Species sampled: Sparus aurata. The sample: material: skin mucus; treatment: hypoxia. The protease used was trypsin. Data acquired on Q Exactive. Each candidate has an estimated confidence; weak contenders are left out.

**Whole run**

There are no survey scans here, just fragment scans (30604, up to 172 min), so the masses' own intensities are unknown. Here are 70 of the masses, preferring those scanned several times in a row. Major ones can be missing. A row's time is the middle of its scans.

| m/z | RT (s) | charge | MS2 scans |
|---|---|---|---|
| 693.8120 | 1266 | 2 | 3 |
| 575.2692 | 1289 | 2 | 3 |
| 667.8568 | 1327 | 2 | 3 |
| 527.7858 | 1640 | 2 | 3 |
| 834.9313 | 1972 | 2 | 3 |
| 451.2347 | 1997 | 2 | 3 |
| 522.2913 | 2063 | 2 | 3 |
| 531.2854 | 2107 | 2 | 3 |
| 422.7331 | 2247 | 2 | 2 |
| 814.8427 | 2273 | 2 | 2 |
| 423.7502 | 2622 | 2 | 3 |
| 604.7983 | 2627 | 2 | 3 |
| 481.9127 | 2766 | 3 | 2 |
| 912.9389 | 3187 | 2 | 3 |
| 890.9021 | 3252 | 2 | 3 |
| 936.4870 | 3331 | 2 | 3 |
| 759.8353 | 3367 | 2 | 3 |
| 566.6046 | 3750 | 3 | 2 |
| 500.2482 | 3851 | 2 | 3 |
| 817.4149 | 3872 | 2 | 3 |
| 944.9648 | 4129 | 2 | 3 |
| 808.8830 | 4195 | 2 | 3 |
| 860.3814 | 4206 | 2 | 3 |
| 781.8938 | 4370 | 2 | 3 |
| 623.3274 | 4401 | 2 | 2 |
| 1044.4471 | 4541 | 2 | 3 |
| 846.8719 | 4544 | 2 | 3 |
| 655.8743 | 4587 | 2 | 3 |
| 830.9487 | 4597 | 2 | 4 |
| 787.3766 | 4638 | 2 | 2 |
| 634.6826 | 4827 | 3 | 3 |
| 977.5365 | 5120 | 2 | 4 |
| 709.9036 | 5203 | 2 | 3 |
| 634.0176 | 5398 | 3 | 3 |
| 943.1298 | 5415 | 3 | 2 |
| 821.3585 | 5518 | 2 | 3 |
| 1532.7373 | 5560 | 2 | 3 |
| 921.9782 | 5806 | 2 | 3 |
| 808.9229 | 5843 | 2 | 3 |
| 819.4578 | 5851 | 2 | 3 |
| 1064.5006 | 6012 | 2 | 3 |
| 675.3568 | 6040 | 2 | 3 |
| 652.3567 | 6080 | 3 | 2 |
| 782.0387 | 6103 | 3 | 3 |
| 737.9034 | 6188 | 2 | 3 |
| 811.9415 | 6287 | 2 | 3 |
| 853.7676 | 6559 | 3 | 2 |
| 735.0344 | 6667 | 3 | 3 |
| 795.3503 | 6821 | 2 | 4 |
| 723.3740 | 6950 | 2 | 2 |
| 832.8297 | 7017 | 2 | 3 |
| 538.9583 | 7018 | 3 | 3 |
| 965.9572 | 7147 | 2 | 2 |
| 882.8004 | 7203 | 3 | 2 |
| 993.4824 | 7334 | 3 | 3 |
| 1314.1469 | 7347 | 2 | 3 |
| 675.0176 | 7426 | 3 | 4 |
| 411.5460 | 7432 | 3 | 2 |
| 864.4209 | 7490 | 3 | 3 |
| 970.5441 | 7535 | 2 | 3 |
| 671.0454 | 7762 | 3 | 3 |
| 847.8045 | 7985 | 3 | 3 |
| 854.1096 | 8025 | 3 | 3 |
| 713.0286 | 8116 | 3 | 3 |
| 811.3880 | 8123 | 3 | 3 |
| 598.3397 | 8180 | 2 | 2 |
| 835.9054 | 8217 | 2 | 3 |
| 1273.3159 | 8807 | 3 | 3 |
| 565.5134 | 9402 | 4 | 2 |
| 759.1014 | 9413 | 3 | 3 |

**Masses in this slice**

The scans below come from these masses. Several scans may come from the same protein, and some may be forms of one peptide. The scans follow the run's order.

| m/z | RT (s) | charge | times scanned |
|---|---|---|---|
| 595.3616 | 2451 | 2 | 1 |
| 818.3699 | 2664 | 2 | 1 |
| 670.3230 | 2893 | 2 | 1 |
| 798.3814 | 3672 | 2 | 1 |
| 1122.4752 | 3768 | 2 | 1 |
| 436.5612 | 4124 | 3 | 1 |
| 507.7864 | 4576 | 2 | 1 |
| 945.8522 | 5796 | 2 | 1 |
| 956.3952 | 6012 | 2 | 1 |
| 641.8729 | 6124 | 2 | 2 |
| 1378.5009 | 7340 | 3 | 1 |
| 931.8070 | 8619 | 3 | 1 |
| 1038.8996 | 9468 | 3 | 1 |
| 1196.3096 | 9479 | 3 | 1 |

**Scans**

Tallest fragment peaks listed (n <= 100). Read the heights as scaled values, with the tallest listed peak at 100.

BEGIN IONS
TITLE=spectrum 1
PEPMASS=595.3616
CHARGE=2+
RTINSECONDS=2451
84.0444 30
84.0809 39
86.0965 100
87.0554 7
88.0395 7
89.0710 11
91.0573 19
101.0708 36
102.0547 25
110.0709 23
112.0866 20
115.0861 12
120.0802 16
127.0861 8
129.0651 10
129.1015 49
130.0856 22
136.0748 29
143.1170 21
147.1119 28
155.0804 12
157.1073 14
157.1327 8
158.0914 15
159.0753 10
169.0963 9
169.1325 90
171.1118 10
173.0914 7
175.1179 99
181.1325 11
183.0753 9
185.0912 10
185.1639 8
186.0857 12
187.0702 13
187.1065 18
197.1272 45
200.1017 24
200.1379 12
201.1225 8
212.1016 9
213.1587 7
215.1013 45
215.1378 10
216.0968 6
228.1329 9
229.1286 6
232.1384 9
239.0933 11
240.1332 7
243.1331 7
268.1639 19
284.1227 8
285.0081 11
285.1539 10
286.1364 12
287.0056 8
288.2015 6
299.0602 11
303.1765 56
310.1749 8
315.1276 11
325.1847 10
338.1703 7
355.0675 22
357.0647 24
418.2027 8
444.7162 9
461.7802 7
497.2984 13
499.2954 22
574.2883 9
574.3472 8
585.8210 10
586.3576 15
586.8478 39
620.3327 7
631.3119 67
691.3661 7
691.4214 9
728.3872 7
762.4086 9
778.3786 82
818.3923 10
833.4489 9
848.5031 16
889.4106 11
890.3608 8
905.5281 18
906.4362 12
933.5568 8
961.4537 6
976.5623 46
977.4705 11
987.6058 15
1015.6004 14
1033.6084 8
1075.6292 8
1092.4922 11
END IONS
Putative peptide: PVAGPLRPQVR
Chance of being right: 99%
Protein: 60S ribosomal protein L13 (RPL13, A0A671XSV9)
Ions assigned:
84.04 → imm(Q-17)
86.10 → imm(L/I)
101.07 → imm(Q)
112.09 → imm(R-17)
157.11 → y(1)-18
158.09 → y(1)-17
169.13 → a(2)
175.12 → y(1)
197.13 → b(2)
228.13 → VAG internal
268.16 → b(3)
325.18 → b(4)
461.78 → y(8)^2+
497.30 → y(9)^2+
499.30 → y(4)
586.36 → prec-18^2+
586.85 → prec-17^2+
691.42 → b(7)
848.50 → y(7)-17
905.53 → y(8)-17
976.56 → y(9)-17
987.61 → a(10)
1015.60 → b(10)
1075.63 → y(10)-17

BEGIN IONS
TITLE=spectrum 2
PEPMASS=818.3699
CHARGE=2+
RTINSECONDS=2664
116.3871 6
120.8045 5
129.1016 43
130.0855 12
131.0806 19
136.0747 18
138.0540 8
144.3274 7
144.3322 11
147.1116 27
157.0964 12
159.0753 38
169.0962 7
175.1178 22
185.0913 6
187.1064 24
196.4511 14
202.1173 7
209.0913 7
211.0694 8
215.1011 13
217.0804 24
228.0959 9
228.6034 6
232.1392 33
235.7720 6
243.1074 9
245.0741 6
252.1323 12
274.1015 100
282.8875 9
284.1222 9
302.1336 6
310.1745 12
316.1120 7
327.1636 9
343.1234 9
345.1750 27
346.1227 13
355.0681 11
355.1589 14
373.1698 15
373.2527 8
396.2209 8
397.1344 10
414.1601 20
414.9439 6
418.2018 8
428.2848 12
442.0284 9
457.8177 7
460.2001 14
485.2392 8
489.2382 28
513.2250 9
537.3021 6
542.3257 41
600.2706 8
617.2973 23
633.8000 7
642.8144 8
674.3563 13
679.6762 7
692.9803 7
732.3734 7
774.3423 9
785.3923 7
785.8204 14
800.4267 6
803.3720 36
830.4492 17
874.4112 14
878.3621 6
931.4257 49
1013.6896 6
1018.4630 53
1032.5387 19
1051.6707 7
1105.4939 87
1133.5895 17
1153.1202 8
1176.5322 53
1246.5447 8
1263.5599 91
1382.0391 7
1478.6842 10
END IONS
Putative peptide: SADVSASSGAWQAGEGR
Chance of being right: 99%
Protein: Protein phosphatase 6, regulatory subunit 2a (PPP6R2, A0A671Y9Z8)
Ions assigned:
131.08 → a(2)
159.08 → b(2)
169.10 → VS-18 internal
175.12 → y(1)
187.11 → VS internal
215.10 → DV internal
232.14 → y(2)
274.10 → b(3)
284.12 → DVS-18 internal
302.13 → DVS internal
345.18 → a(4)
355.16 → b(4)-18
373.17 → b(4)
418.20 → y(4)
460.20 → b(5)
489.24 → y(5)
513.23 → b(6)-18
600.27 → y(6)-17
617.30 → y(6)
803.37 → y(7)
874.41 → y(8)
931.43 → y(9)
1018.46 → y(10)
1105.49 → y(11)
1176.53 → y(12)
1246.54 → y(13)-17
1263.56 → y(13)

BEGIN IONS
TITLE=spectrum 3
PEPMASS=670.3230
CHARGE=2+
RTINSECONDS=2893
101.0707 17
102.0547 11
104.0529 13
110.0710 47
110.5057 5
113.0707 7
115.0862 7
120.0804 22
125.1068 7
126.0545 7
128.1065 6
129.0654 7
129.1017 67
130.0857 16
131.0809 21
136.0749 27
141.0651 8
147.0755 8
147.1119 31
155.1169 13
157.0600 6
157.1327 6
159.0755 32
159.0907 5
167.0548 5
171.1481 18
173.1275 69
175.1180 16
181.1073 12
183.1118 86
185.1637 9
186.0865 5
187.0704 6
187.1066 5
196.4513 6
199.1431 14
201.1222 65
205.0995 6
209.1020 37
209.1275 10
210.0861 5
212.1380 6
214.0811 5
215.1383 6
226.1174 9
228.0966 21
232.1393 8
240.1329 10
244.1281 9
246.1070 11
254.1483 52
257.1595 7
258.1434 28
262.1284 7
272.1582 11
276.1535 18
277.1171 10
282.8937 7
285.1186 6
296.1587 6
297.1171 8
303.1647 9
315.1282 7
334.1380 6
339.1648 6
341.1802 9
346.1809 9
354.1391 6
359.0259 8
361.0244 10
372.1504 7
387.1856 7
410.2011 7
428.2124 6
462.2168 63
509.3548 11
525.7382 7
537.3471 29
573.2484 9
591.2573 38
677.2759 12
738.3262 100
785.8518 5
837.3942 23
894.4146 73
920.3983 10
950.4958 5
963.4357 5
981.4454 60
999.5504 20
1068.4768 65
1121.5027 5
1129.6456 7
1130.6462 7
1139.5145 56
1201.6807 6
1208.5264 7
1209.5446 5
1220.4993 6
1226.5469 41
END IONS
Putative peptide: LSASSGVFEGEEK
Chance of being right: 99%
Protein: Supervillin d (svild, A0A671UP99)
Ions assigned:
102.05 → imm(E)
120.08 → imm(F)
129.10 → y(1)-18
130.09 → y(1)-17
131.08 → SA-28 internal
141.07 → SA-18 internal
147.11 → y(1)
159.08 → SA internal
173.13 → a(2)
183.11 → b(2)-18
187.07 → EG internal
201.12 → b(2)
226.12 → SGV-18 internal
228.10 → SAS-18 internal
244.13 → SGV internal
246.11 → SAS internal
254.15 → b(3)-18
258.14 → y(2)-18
272.16 → b(3)
276.15 → y(2)
277.12 → FE internal
334.14 → FEG internal
341.18 → b(4)-18
387.19 → y(3)-18
428.21 → b(5)-18
462.22 → y(4)
525.74 → y(10)-18^2+
573.25 → y(5)-18
591.26 → y(5)
738.33 → y(6)
837.39 → y(7)
894.41 → y(8)
963.44 → y(9)-18
981.45 → y(9)
1068.48 → y(10)
1121.50 → y(11)-18
1139.51 → y(11)
1208.53 → y(12)-18
1226.55 → y(12)

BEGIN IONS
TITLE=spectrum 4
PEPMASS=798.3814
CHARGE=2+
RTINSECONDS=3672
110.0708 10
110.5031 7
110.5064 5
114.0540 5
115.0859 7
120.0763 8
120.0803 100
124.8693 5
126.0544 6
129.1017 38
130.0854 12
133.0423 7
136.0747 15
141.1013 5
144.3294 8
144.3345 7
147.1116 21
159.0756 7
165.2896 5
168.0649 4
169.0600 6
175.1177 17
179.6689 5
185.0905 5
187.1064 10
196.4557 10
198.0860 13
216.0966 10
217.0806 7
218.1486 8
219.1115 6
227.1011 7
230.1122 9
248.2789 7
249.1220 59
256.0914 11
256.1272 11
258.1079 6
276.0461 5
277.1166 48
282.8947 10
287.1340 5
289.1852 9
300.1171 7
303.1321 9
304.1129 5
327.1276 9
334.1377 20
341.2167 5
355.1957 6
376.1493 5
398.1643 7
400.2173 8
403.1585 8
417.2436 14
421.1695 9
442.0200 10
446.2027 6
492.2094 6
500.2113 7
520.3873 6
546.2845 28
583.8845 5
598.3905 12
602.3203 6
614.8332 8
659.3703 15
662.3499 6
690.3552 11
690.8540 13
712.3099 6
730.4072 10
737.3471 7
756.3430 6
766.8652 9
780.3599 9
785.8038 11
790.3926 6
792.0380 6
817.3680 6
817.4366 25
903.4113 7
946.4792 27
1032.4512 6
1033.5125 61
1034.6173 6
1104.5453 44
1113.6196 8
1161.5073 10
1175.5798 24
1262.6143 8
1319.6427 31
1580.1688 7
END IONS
Putative peptide: FEGSAASESALEQAAK
Chance of being right: 99%
Protein: VPS26, retromer complex component B (VPS26B, A0A671WP75)
Ions assigned:
120.08 → imm(F)
129.10 → y(1)-18
130.09 → y(1)-17
147.11 → y(1)
159.08 → SA internal
198.09 → GSA-18 internal
216.10 → GSA internal
217.08 → SE internal
218.15 → y(2)
230.11 → SAA internal
249.12 → a(2)
258.11 → EQ internal
277.12 → b(2)
287.13 → GSAA internal
289.19 → y(3)
304.11 → SES internal
334.14 → b(3)
400.22 → y(4)-17
403.16 → b(4)-18
417.24 → y(4)
421.17 → b(4)
492.21 → b(5)
546.28 → y(5)
659.37 → y(6)
730.41 → y(7)
817.44 → y(8)
946.48 → y(9)
1032.45 → b(11)-18
1033.51 → y(10)
1104.55 → y(11)
1161.51 → b(12)-18
1175.58 → y(12)
1262.61 → y(13)
1319.64 → y(14)

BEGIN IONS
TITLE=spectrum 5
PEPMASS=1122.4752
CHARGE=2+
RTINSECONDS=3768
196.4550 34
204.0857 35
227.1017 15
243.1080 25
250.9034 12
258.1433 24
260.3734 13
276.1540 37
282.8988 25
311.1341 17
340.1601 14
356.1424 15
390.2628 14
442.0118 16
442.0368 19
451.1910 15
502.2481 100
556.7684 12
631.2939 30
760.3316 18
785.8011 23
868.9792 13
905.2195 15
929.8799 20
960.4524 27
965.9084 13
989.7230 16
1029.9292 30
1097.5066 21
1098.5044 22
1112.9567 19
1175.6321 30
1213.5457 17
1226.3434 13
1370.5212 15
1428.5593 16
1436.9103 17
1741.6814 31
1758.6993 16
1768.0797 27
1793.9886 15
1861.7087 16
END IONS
Putative peptide: GQGAATDEDWDHSLEEPEEK isolated at M+1
Chance of being right: 90%
Protein: Plectin b (LOC115567390, A0A671WSJ2)
Ions assigned:
243.11 → b(3)
258.14 → y(2)-18
276.15 → y(2)
356.14 → EEP internal
502.25 → y(4)
631.29 → y(5)
760.33 → y(6)
929.88 → y(15)^2+
960.45 → y(8)
1097.51 → y(9)
1098.50 → y(9) 13C
1112.96 → prec-18^2+
1370.52 → b(13)
1741.68 → b(16)

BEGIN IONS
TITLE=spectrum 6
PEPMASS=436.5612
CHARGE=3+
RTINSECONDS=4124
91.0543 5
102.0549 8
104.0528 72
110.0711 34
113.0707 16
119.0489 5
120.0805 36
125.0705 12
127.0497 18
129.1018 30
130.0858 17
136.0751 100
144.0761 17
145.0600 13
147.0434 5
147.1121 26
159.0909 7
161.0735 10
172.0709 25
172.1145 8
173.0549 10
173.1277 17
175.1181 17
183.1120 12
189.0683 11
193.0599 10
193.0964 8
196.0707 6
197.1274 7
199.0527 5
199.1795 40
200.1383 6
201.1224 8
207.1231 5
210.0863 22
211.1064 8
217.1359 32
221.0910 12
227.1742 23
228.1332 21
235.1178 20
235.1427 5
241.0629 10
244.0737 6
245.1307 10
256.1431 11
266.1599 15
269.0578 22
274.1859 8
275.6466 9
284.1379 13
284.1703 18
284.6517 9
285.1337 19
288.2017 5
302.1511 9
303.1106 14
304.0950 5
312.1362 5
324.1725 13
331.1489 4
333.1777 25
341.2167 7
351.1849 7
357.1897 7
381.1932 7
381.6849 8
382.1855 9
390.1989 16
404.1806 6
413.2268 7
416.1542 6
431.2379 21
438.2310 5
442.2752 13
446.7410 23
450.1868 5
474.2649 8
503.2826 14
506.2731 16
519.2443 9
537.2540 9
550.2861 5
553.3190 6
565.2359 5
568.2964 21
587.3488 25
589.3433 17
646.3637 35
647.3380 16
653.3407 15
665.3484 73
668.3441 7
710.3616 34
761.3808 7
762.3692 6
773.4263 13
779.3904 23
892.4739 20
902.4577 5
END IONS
Putative peptide: NGMILNPHFHK
Chance of being right: 99%
Protein: 60S ribosomal protein L13 (RPL13, A0A671XSV9)
Ions assigned:
104.05 → imm(M)
110.07 → imm(H)
120.08 → imm(F)
129.10 → y(1)-18
130.09 → y(1)-17
144.08 → a(2)
147.11 → y(1)
172.07 → b(2)
266.16 → y(2)-18
284.17 → y(2)
284.65 → y(4)^2+
302.15 → GMI internal
303.11 → b(3)
333.18 → y(5)^2+
341.22 → ILN internal
381.68 → y(6)-17^2+
382.19 → PHF internal
390.20 → y(6)^2+
413.23 → y(3)-18
431.24 → y(3)
438.23 → y(7)-17^2+
446.74 → y(7)^2+
503.28 → y(8)^2+
519.24 → PHFH internal
550.29 → y(4)-18
568.30 → y(4)
665.35 → y(5)
762.37 → y(6)-17
779.39 → y(6)
892.47 → y(7)

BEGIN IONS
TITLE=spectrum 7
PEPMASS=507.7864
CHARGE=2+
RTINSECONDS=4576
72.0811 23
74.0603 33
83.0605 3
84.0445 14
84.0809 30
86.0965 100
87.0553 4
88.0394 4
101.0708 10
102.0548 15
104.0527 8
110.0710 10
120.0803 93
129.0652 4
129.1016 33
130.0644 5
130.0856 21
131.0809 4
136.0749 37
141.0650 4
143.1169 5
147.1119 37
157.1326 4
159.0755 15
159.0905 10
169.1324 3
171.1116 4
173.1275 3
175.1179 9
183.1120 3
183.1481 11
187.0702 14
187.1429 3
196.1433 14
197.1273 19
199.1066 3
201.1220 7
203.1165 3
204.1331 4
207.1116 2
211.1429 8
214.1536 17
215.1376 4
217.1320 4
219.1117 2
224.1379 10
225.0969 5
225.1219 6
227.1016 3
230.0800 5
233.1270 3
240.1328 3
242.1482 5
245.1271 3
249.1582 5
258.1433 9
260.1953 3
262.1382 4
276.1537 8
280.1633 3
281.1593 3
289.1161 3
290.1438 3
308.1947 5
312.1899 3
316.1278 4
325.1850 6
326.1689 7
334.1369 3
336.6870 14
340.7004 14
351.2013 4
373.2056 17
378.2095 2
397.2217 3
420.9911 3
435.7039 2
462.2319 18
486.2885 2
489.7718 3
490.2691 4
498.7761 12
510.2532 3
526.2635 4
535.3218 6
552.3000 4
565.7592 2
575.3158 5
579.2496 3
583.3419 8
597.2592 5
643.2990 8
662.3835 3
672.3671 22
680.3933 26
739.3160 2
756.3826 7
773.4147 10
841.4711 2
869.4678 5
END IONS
Putative peptide: QLTPIWEK
Chance of being right: 99%
Protein: Protein disulfide-isomerase (P4HB, A0A671TLY7)
Ions assigned:
74.06 → imm(T)
84.04 → imm(E-18)
84.08 → imm(K-17)
86.10 → imm(L/I)
101.07 → a(1)
102.05 → imm(E)
129.10 → y(1)-18
130.09 → y(1)-17
147.11 → y(1)
159.09 → imm(W)
214.15 → a(2)
224.14 → b(2)-18
225.12 → b(2)-17
242.15 → b(2)
258.14 → y(2)-18
276.15 → y(2)
312.19 → LTP internal
325.19 → b(3)-18
326.17 → b(3)-17
336.69 → y(5)^2+
378.21 → y(6)-18^2+
397.22 → PIW internal
462.23 → y(3)
498.78 → prec-18^2+
526.26 → PIWE internal
535.32 → b(5)-18
575.32 → y(4)
672.37 → y(5)
756.38 → y(6)-17
773.41 → y(6)
869.47 → y(7)-17
Likely interfering peptide: DAFPPLPEK, charge 2, m/z 507.27; its peaks: b(2) 187.07, b(3) 334.14, y(3) 373.21, y(4) 486.29, y(5) 583.34, y(6) 680.39

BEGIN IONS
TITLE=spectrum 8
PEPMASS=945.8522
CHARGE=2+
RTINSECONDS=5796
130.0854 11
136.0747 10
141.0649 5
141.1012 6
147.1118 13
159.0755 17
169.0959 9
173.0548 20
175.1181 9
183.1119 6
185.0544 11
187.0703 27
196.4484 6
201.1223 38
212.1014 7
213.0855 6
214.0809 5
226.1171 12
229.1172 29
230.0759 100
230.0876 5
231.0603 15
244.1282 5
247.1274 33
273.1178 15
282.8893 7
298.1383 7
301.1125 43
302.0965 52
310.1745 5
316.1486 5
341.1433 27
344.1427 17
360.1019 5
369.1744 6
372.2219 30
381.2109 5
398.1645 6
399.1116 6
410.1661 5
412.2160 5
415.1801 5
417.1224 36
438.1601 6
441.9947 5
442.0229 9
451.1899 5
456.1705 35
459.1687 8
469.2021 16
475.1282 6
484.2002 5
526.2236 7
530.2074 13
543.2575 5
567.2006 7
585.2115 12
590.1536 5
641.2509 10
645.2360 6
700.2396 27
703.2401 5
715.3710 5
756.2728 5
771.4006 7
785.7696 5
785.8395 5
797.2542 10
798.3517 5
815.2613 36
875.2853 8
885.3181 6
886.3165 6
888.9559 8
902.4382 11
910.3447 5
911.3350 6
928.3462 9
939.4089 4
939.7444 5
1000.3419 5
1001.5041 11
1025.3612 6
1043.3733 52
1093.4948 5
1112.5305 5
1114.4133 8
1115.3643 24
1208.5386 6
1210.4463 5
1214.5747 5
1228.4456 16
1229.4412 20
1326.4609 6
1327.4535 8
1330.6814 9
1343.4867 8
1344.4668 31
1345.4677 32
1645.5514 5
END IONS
Putative peptide: DGGAPAGDDEDDLDADDLD
Chance of being right: 99%
Protein: Protein disulfide-isomerase (P4HB, A0A671TLY7)
Ions assigned:
173.05 → b(2)
226.12 → GAP internal
229.12 → y(2)-18
230.08 → b(3)
247.13 → y(2)
273.12 → a(4)
301.11 → b(4)
302.10 → DAD internal
341.14 → PAGD internal
344.14 → y(3)-18
360.10 → DDE internal
398.16 → b(5)
415.18 → DLDA internal
417.12 → GDDE internal
451.19 → b(6)-18
456.17 → PAGDD internal
459.17 → y(4)-18
469.20 → b(6)
475.13 → DDED internal
526.22 → b(7)
530.21 → y(5)-18
585.21 → PAGDDE internal
641.25 → b(8)
645.24 → y(6)-18
756.27 → b(9)
885.32 → b(10)
886.32 → b(10) 13C
1000.34 → b(11)
1115.36 → b(12)
1210.45 → b(13)-18
1228.45 → b(13)
1229.44 → b(13) 13C
1343.49 → b(14)

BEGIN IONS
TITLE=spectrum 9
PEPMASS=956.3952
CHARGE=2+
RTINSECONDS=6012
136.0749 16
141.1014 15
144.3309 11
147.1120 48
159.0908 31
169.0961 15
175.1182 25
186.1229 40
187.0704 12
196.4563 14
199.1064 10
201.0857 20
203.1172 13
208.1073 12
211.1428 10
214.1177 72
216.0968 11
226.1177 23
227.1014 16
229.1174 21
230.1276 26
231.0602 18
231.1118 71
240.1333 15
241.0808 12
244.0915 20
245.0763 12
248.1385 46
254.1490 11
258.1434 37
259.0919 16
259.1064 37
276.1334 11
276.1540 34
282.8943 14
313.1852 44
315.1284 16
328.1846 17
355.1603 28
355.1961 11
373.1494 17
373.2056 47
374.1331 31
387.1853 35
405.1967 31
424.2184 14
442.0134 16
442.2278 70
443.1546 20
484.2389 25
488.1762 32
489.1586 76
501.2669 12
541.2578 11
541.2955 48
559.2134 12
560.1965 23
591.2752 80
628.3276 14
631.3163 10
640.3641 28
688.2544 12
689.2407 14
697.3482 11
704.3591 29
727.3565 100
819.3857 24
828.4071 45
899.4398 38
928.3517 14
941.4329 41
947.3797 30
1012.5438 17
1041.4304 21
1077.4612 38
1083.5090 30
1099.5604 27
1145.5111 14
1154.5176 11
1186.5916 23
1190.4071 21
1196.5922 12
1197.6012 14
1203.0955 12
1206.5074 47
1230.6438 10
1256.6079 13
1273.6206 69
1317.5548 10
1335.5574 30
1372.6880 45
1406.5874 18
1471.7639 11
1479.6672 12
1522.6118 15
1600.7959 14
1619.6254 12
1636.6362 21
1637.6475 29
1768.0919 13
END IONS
Putative peptide: QFDDAEEEEDIWEEK
Chance of being right: 99%
Protein: Protein phosphatase 6, regulatory subunit 2a (PPP6R2, A0A671Y9Z8)
Ions assigned:
147.11 → y(1)
159.09 → imm(W)
248.14 → a(2)
258.14 → y(2)-18
259.11 → b(2)-17
276.13 → b(2)
276.15 → y(2)
373.15 → b(3)-18
374.13 → b(3)-17
387.19 → y(3)-18
405.20 → y(3)
488.18 → b(4)-18
489.16 → b(4)-17
559.21 → b(5)-18
560.20 → b(5)-17
591.28 → y(4)
688.25 → b(6)-18
689.24 → b(6)-17
704.36 → y(5)
819.39 → y(6)
947.38 → prec-18^2+
1077.46 → y(8)
1190.41 → b(10)-18
1206.51 → y(9)
1317.55 → y(10)-18
1335.56 → y(10)
1406.59 → y(11)
1636.64 → b(13)
1637.65 → b(13) 13C
Likely interfering peptide: NVVEVVSSSLATPEQPEK, charge 2, m/z 957.00; its peaks: b(2) 214.12, b(3) 313.19, y(3) 373.21, b(4) 442.23, y(4) 501.27, b(5) 541.30, b(6) 640.36, y(6) 727.36, y(7) 828.41, y(8) 899.44, y(10) 1099.56, y(11) 1186.59, y(12) 1273.62, y(13) 1372.69, y(14) 1471.76, y(15) 1600.80

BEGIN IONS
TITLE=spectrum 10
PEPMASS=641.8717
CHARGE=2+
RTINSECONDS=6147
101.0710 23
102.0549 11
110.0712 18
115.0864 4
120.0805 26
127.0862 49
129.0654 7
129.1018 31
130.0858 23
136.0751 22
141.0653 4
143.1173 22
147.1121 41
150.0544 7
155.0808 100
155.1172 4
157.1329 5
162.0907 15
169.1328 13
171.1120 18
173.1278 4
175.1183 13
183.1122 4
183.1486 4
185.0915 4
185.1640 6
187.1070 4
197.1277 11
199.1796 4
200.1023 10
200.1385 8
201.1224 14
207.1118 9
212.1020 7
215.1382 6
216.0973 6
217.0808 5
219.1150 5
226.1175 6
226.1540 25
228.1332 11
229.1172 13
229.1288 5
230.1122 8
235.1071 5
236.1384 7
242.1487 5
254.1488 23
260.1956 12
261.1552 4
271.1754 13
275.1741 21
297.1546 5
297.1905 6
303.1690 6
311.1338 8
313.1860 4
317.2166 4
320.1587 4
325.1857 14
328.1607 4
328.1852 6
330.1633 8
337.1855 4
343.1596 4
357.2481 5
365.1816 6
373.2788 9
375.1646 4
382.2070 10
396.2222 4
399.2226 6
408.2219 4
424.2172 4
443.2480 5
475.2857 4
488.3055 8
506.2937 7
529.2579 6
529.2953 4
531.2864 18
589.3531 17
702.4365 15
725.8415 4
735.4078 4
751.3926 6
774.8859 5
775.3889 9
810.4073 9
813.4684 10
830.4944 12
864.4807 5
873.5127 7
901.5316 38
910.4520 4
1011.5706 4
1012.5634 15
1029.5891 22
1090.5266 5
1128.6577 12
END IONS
Putative peptide: GPVQAQITDLIK
Chance of being right: 99%
Protein: Protein phosphatase 6, regulatory subunit 2a (PPP6R2, A0A671Y9Z8)
Ions assigned:
101.07 → imm(Q)
127.09 → a(2)
129.10 → y(1)-18
130.09 → y(1)-17
147.11 → y(1)
155.08 → b(2)
169.13 → PV-28 internal
197.13 → PV internal
200.10 → QA internal
200.14 → VQ-28 internal
201.12 → DL-28 internal
215.14 → IT internal
217.08 → TD internal
226.15 → a(3)
228.13 → VQ internal
229.12 → DL internal
236.14 → b(3)-18
242.15 → QI internal
254.15 → b(3)
260.20 → y(2)
313.19 → AQI internal
325.19 → PVQ internal
328.16 → QAQ internal
330.16 → ITD internal
365.18 → b(4)-17
373.28 → y(3)
382.21 → b(4)
396.22 → PVQA internal
443.25 → ITDL internal
488.31 → y(4)
506.29 → y(9)-18^2+
589.35 → y(5)
702.44 → y(6)
813.47 → y(7)-17
830.49 → y(7)
901.53 → y(8)
910.45 → b(9)
1011.57 → y(9)-18
1012.56 → y(9)-17
1029.59 → y(9)
1128.66 → y(10)

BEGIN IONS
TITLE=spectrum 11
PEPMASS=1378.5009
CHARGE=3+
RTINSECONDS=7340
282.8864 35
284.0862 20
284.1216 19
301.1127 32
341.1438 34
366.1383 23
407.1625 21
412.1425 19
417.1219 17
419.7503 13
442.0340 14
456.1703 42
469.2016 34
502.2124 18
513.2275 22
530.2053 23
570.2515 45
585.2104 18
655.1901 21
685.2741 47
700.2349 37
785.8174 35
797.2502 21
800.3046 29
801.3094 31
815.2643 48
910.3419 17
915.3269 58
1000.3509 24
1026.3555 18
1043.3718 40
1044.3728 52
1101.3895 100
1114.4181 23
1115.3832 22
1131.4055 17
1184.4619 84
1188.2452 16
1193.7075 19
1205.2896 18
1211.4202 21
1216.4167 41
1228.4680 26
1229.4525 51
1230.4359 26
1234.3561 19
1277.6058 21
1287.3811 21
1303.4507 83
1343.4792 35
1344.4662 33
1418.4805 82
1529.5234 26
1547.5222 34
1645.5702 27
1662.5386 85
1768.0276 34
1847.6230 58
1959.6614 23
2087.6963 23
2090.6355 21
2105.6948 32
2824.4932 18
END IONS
Relative to scan 8, the neutral mass is about 2242.79 Da heavier. Recurring here: that scan's b(4), b(6), b(11), b(12), b(13) and b(14).
Putative peptide: DGGAPAGDDEDDLDADDLDGVEEGQDEDSDGEDDDGHDEL
Chance of being right: 99%
Protein: Protein disulfide-isomerase (P4HB, A0A671TLY7)
Ions assigned:
301.11 → b(4)
341.14 → PAGD internal
417.12 → GDDE internal
456.17 → PAGDD internal
469.20 → b(6)
513.23 → y(4)
570.25 → y(5)
585.21 → PAGDDE internal
685.27 → y(6)
800.30 → y(7)
915.33 → y(8)
1000.35 → b(11)
1026.36 → y(9)-18
1044.37 → y(9)
1101.39 → y(10)
1115.38 → b(12)
1131.41 → y(21)^2+
1216.42 → y(11)
1228.47 → b(13)
1303.45 → y(12)
1343.48 → b(14)
1418.48 → y(13)
1529.52 → b(16)
1547.52 → y(14)
1662.54 → y(15)
1847.62 → y(17)
1959.66 → y(18)-17
2087.70 → y(19)-18
2105.69 → y(19)

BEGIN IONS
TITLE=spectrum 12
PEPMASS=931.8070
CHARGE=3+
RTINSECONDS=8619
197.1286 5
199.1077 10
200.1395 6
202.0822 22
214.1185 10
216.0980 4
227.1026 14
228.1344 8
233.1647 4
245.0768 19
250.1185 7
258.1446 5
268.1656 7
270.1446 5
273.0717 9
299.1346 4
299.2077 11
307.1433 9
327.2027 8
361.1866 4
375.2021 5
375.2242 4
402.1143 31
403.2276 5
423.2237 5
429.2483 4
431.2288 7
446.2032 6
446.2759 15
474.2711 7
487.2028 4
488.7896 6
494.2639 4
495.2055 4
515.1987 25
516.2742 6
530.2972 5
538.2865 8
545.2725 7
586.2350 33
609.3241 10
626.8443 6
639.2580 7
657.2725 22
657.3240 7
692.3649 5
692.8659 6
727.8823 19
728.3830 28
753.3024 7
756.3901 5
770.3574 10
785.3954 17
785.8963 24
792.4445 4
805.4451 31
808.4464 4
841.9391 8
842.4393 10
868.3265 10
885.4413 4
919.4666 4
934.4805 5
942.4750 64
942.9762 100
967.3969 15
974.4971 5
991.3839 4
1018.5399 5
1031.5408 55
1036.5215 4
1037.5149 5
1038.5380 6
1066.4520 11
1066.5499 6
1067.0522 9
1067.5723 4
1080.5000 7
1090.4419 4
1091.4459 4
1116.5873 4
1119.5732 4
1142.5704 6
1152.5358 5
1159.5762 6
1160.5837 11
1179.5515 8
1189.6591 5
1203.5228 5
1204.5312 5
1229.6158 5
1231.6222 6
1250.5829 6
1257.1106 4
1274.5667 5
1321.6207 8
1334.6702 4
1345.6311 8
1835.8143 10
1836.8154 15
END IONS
Putative peptide: GVGLFPSNFVTTNLNAEPEPVAYVEK isolated at M+1
Chance of being right: 90%
Protein: Signal transducing adaptor molecule (SH3 domain and ITAM motif) 2 (STAM2, A0A671X2G9)
Ions assigned:
214.12 → b(3)
258.14 → y(2)-18
299.21 → a(4)
327.20 → b(4)
375.22 → y(3)
403.23 → y(7)^2+
446.28 → a(5)
474.27 → b(5)
516.27 → y(9)^2+
538.29 → y(4)
609.32 → y(5)
805.45 → y(7)
919.47 → b(9)
934.48 → y(8)
1018.54 → b(10)
1031.54 → y(9)
1119.57 → b(11)
1142.57 → y(10)-18
1160.58 → y(10)
1231.62 → y(11)
1334.67 → b(13)

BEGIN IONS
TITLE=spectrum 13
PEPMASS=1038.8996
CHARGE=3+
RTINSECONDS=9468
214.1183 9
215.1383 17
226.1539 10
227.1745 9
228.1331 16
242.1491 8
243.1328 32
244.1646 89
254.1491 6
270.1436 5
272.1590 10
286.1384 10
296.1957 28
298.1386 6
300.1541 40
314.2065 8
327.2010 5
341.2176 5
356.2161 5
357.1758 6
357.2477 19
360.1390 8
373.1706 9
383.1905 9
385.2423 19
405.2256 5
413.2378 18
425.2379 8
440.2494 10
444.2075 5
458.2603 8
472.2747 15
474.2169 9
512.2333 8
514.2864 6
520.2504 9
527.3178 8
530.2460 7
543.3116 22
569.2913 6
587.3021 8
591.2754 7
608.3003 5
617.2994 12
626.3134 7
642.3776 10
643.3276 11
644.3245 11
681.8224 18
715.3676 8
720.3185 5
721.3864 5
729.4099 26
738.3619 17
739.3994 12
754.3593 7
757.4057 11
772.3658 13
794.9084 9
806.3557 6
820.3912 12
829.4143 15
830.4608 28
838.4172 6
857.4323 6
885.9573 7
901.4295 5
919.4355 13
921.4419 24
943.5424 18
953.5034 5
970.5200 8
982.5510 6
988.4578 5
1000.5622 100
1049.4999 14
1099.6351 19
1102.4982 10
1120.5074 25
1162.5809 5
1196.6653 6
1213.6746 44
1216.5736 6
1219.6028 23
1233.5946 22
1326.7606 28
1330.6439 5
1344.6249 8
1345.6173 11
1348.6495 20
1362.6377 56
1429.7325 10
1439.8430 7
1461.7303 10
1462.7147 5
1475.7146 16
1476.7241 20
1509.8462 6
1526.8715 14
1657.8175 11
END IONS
Putative peptide: IEGITEEFSNLELLSLINVGLTSVADIPK
Chance of being right: 99%
Protein: Acidic leucine-rich nuclear phosphoprotein 32 family member (LOC115590221, A0A671UQS4)
Ions assigned:
214.12 → NV internal
215.14 → a(2)
226.15 → y(2)-18
227.17 → LL internal
228.13 → NL internal
243.13 → b(2)
244.16 → y(2)
272.16 → y(5)^2+
286.14 → VAD internal
296.20 → LLS-18 internal
300.15 → b(3)
314.21 → LLS internal
327.20 → INV internal
341.22 → LIN internal
356.22 → LEL internal
357.18 → NLE internal
357.25 → y(3)
360.14 → TEE internal
373.17 → SVAD internal
385.24 → a(4)
413.24 → b(4)
444.21 → SNLE internal
472.27 → y(4)
514.29 → b(5)
543.31 → y(5)
642.38 → y(6)
643.33 → b(6)
729.41 → y(7)
754.36 → b(7)-18
772.37 → b(7)
830.46 → y(8)
901.43 → b(8)-18
919.44 → b(8)
943.54 → y(9)
982.55 → y(10)-18
988.46 → b(9)-18
1000.56 → y(10)
1099.64 → y(11)
1102.50 → b(10)-18
1120.51 → b(10)
1213.67 → y(12)
1216.57 → b(11)-17
1233.59 → b(11)
1326.76 → y(13)
1344.62 → b(12)-18
1345.62 → b(12)-17
1362.64 → b(12)
1439.84 → y(14)
1475.71 → b(13)
1476.72 → b(13) 13C
1509.85 → y(15)-17
1526.87 → y(15)
1657.82 → b(15)-18

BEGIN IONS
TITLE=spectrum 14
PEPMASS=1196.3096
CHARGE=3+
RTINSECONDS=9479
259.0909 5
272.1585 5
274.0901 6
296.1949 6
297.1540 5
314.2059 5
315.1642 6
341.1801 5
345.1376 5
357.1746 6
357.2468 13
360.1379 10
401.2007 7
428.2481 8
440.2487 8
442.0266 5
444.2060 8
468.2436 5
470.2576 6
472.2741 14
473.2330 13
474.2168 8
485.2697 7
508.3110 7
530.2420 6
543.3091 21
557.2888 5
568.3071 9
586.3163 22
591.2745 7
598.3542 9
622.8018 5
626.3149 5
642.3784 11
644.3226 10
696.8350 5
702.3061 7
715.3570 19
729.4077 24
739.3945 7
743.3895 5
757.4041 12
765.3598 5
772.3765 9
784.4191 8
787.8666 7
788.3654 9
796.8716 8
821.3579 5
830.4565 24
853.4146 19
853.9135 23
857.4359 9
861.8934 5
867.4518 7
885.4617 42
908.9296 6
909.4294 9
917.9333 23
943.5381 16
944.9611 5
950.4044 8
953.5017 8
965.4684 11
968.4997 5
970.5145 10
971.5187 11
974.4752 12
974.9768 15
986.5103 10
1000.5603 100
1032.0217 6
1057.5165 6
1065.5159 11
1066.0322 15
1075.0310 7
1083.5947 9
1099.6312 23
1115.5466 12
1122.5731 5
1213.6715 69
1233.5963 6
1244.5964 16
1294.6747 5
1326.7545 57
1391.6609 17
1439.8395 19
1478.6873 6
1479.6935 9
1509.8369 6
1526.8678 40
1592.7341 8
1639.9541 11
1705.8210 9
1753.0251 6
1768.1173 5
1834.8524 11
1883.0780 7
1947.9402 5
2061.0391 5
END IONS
Relative to scan 13, the neutral mass is about 472.23 Da heavier. The peaks in common include scan 13's y(8), y(9), y(10), y(11), y(12), y(13), y(14) and y(15). Moved by the same mass: scan 13's b(2) to 715.36 (b(7) here), b(3) to 772.38 (b(8) here), b(4) to 885.46 (b(9) here), b(5) to 986.51 (b(10) here), b(6) to 1115.55 (b(11) here).
Putative peptide: TGEGKIEGITEEFSNLELLSLINVGLTSVADIPK
Chance of being right: 99%
Protein: Acidic leucine-rich nuclear phosphoprotein 32 family member (LOC115590221, A0A671UQS4)
Ions assigned:
259.09 → EE internal
272.16 → y(5)^2+
296.19 → LLS-18 internal
297.15 → EGK-18 internal
314.21 → LLS internal
315.16 → EGK internal
345.14 → b(4)
357.17 → NLE internal
357.25 → y(3)
360.14 → TEE internal
401.20 → EGIT internal
428.25 → EGKI internal
444.21 → SNLE internal
470.26 → NLEL internal
472.27 → y(4)
473.23 → b(5)
543.31 → y(5)
568.31 → b(6)-18
586.32 → b(6)
622.80 → b(12)^2+
642.38 → y(6)
715.36 → b(7)
729.41 → y(7)
772.38 → b(8)
787.87 → b(15)-18^2+
788.37 → b(15)-18^2+ 13C
796.87 → b(15)^2+
830.46 → y(8)
853.41 → b(16)^2+
853.91 → b(16)^2+ 13C
867.45 → b(9)-18
885.46 → b(9)
908.93 → b(17)-18^2+
909.43 → b(17)-18^2+ 13C
917.93 → b(17)^2+
943.54 → y(9)
965.47 → b(18)-18^2+
968.50 → b(10)-18
974.48 → b(18)^2+
974.98 → b(18)^2+ 13C
986.51 → b(10)
1000.56 → y(10)
1099.63 → y(11)
1115.55 → b(11)
1213.67 → y(12)
1244.60 → b(12)
1326.75 → y(13)
1391.66 → b(13)
1439.84 → y(14)
1478.69 → b(14)
1479.69 → b(14) 13C
1509.84 → y(15)-17
1526.87 → y(15)
1592.73 → b(15)
1639.95 → y(16)
1705.82 → b(16)
1753.03 → y(17)
1834.85 → b(17)
1947.94 → b(18)
2061.04 → b(19)

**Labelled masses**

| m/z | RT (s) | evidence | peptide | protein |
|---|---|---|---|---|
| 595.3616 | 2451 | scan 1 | PVAGPLRPQVR | RPL13 |
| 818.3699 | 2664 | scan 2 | SADVSASSGAWQAGEGR | PPP6R2 |
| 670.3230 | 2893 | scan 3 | LSASSGVFEGEEK | svild |
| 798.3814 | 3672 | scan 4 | FEGSAASESALEQAAK | VPS26B |
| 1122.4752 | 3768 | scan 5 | GQGAATDEDWDHSLEEPEEK isolated at M+1 | Plectin b (A0A671WSJ2) |
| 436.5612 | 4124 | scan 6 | NGMILNPHFHK | RPL13 |
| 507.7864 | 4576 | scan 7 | QLTPIWEK | P4HB |
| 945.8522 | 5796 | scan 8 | DGGAPAGDDEDDLDADDLD | P4HB |
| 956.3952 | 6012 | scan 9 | QFDDAEEEEDIWEEK | PPP6R2 |
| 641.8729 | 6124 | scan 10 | GPVQAQITDLIK | PPP6R2 |
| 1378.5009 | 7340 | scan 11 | DGGAPAGDDEDDLDADDLDGVEEGQDEDSDGEDDDGHDEL | P4HB |
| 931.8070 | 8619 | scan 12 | GVGLFPSNFVTTNLNAEPEPVAYVEK isolated at M+1 | STAM2 |
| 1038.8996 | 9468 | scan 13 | IEGITEEFSNLELLSLINVGLTSVADIPK | Acidic leucine-rich nuclear phosphoprotein 32 family member (A0A671UQS4) |
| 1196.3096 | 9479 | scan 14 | TGEGKIEGITEEFSNLELLSLINVGLTSVADIPK | Acidic leucine-rich nuclear phosphoprotein 32 family member (A0A671UQS4) |

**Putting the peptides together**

- Scans 1 and 6: 2 peptides of 60S ribosomal protein L13 (RPL13, A0A671XSV9). These scans cover residues 6-16 and 50-60 of its 211 residues.
- Scans 2, 9 and 10: 3 peptides of Protein phosphatase 6, regulatory subunit 2a (PPP6R2, A0A671Y9Z8). These scans cover residues 499-510, 634-648 and 780-796 of its 893 residues.
- Scans 7, 8 and 11: 3 peptides of Protein disulfide-isomerase (P4HB, A0A671TLY7). These scans cover residues 400-407 and 474-513 of its 513 residues.
- Scans 13 and 14: 2 peptides of Acidic leucine-rich nuclear phosphoprotein 32 family member (LOC115590221, A0A671UQS4). These scans cover residues 29-62 of its 254 residues.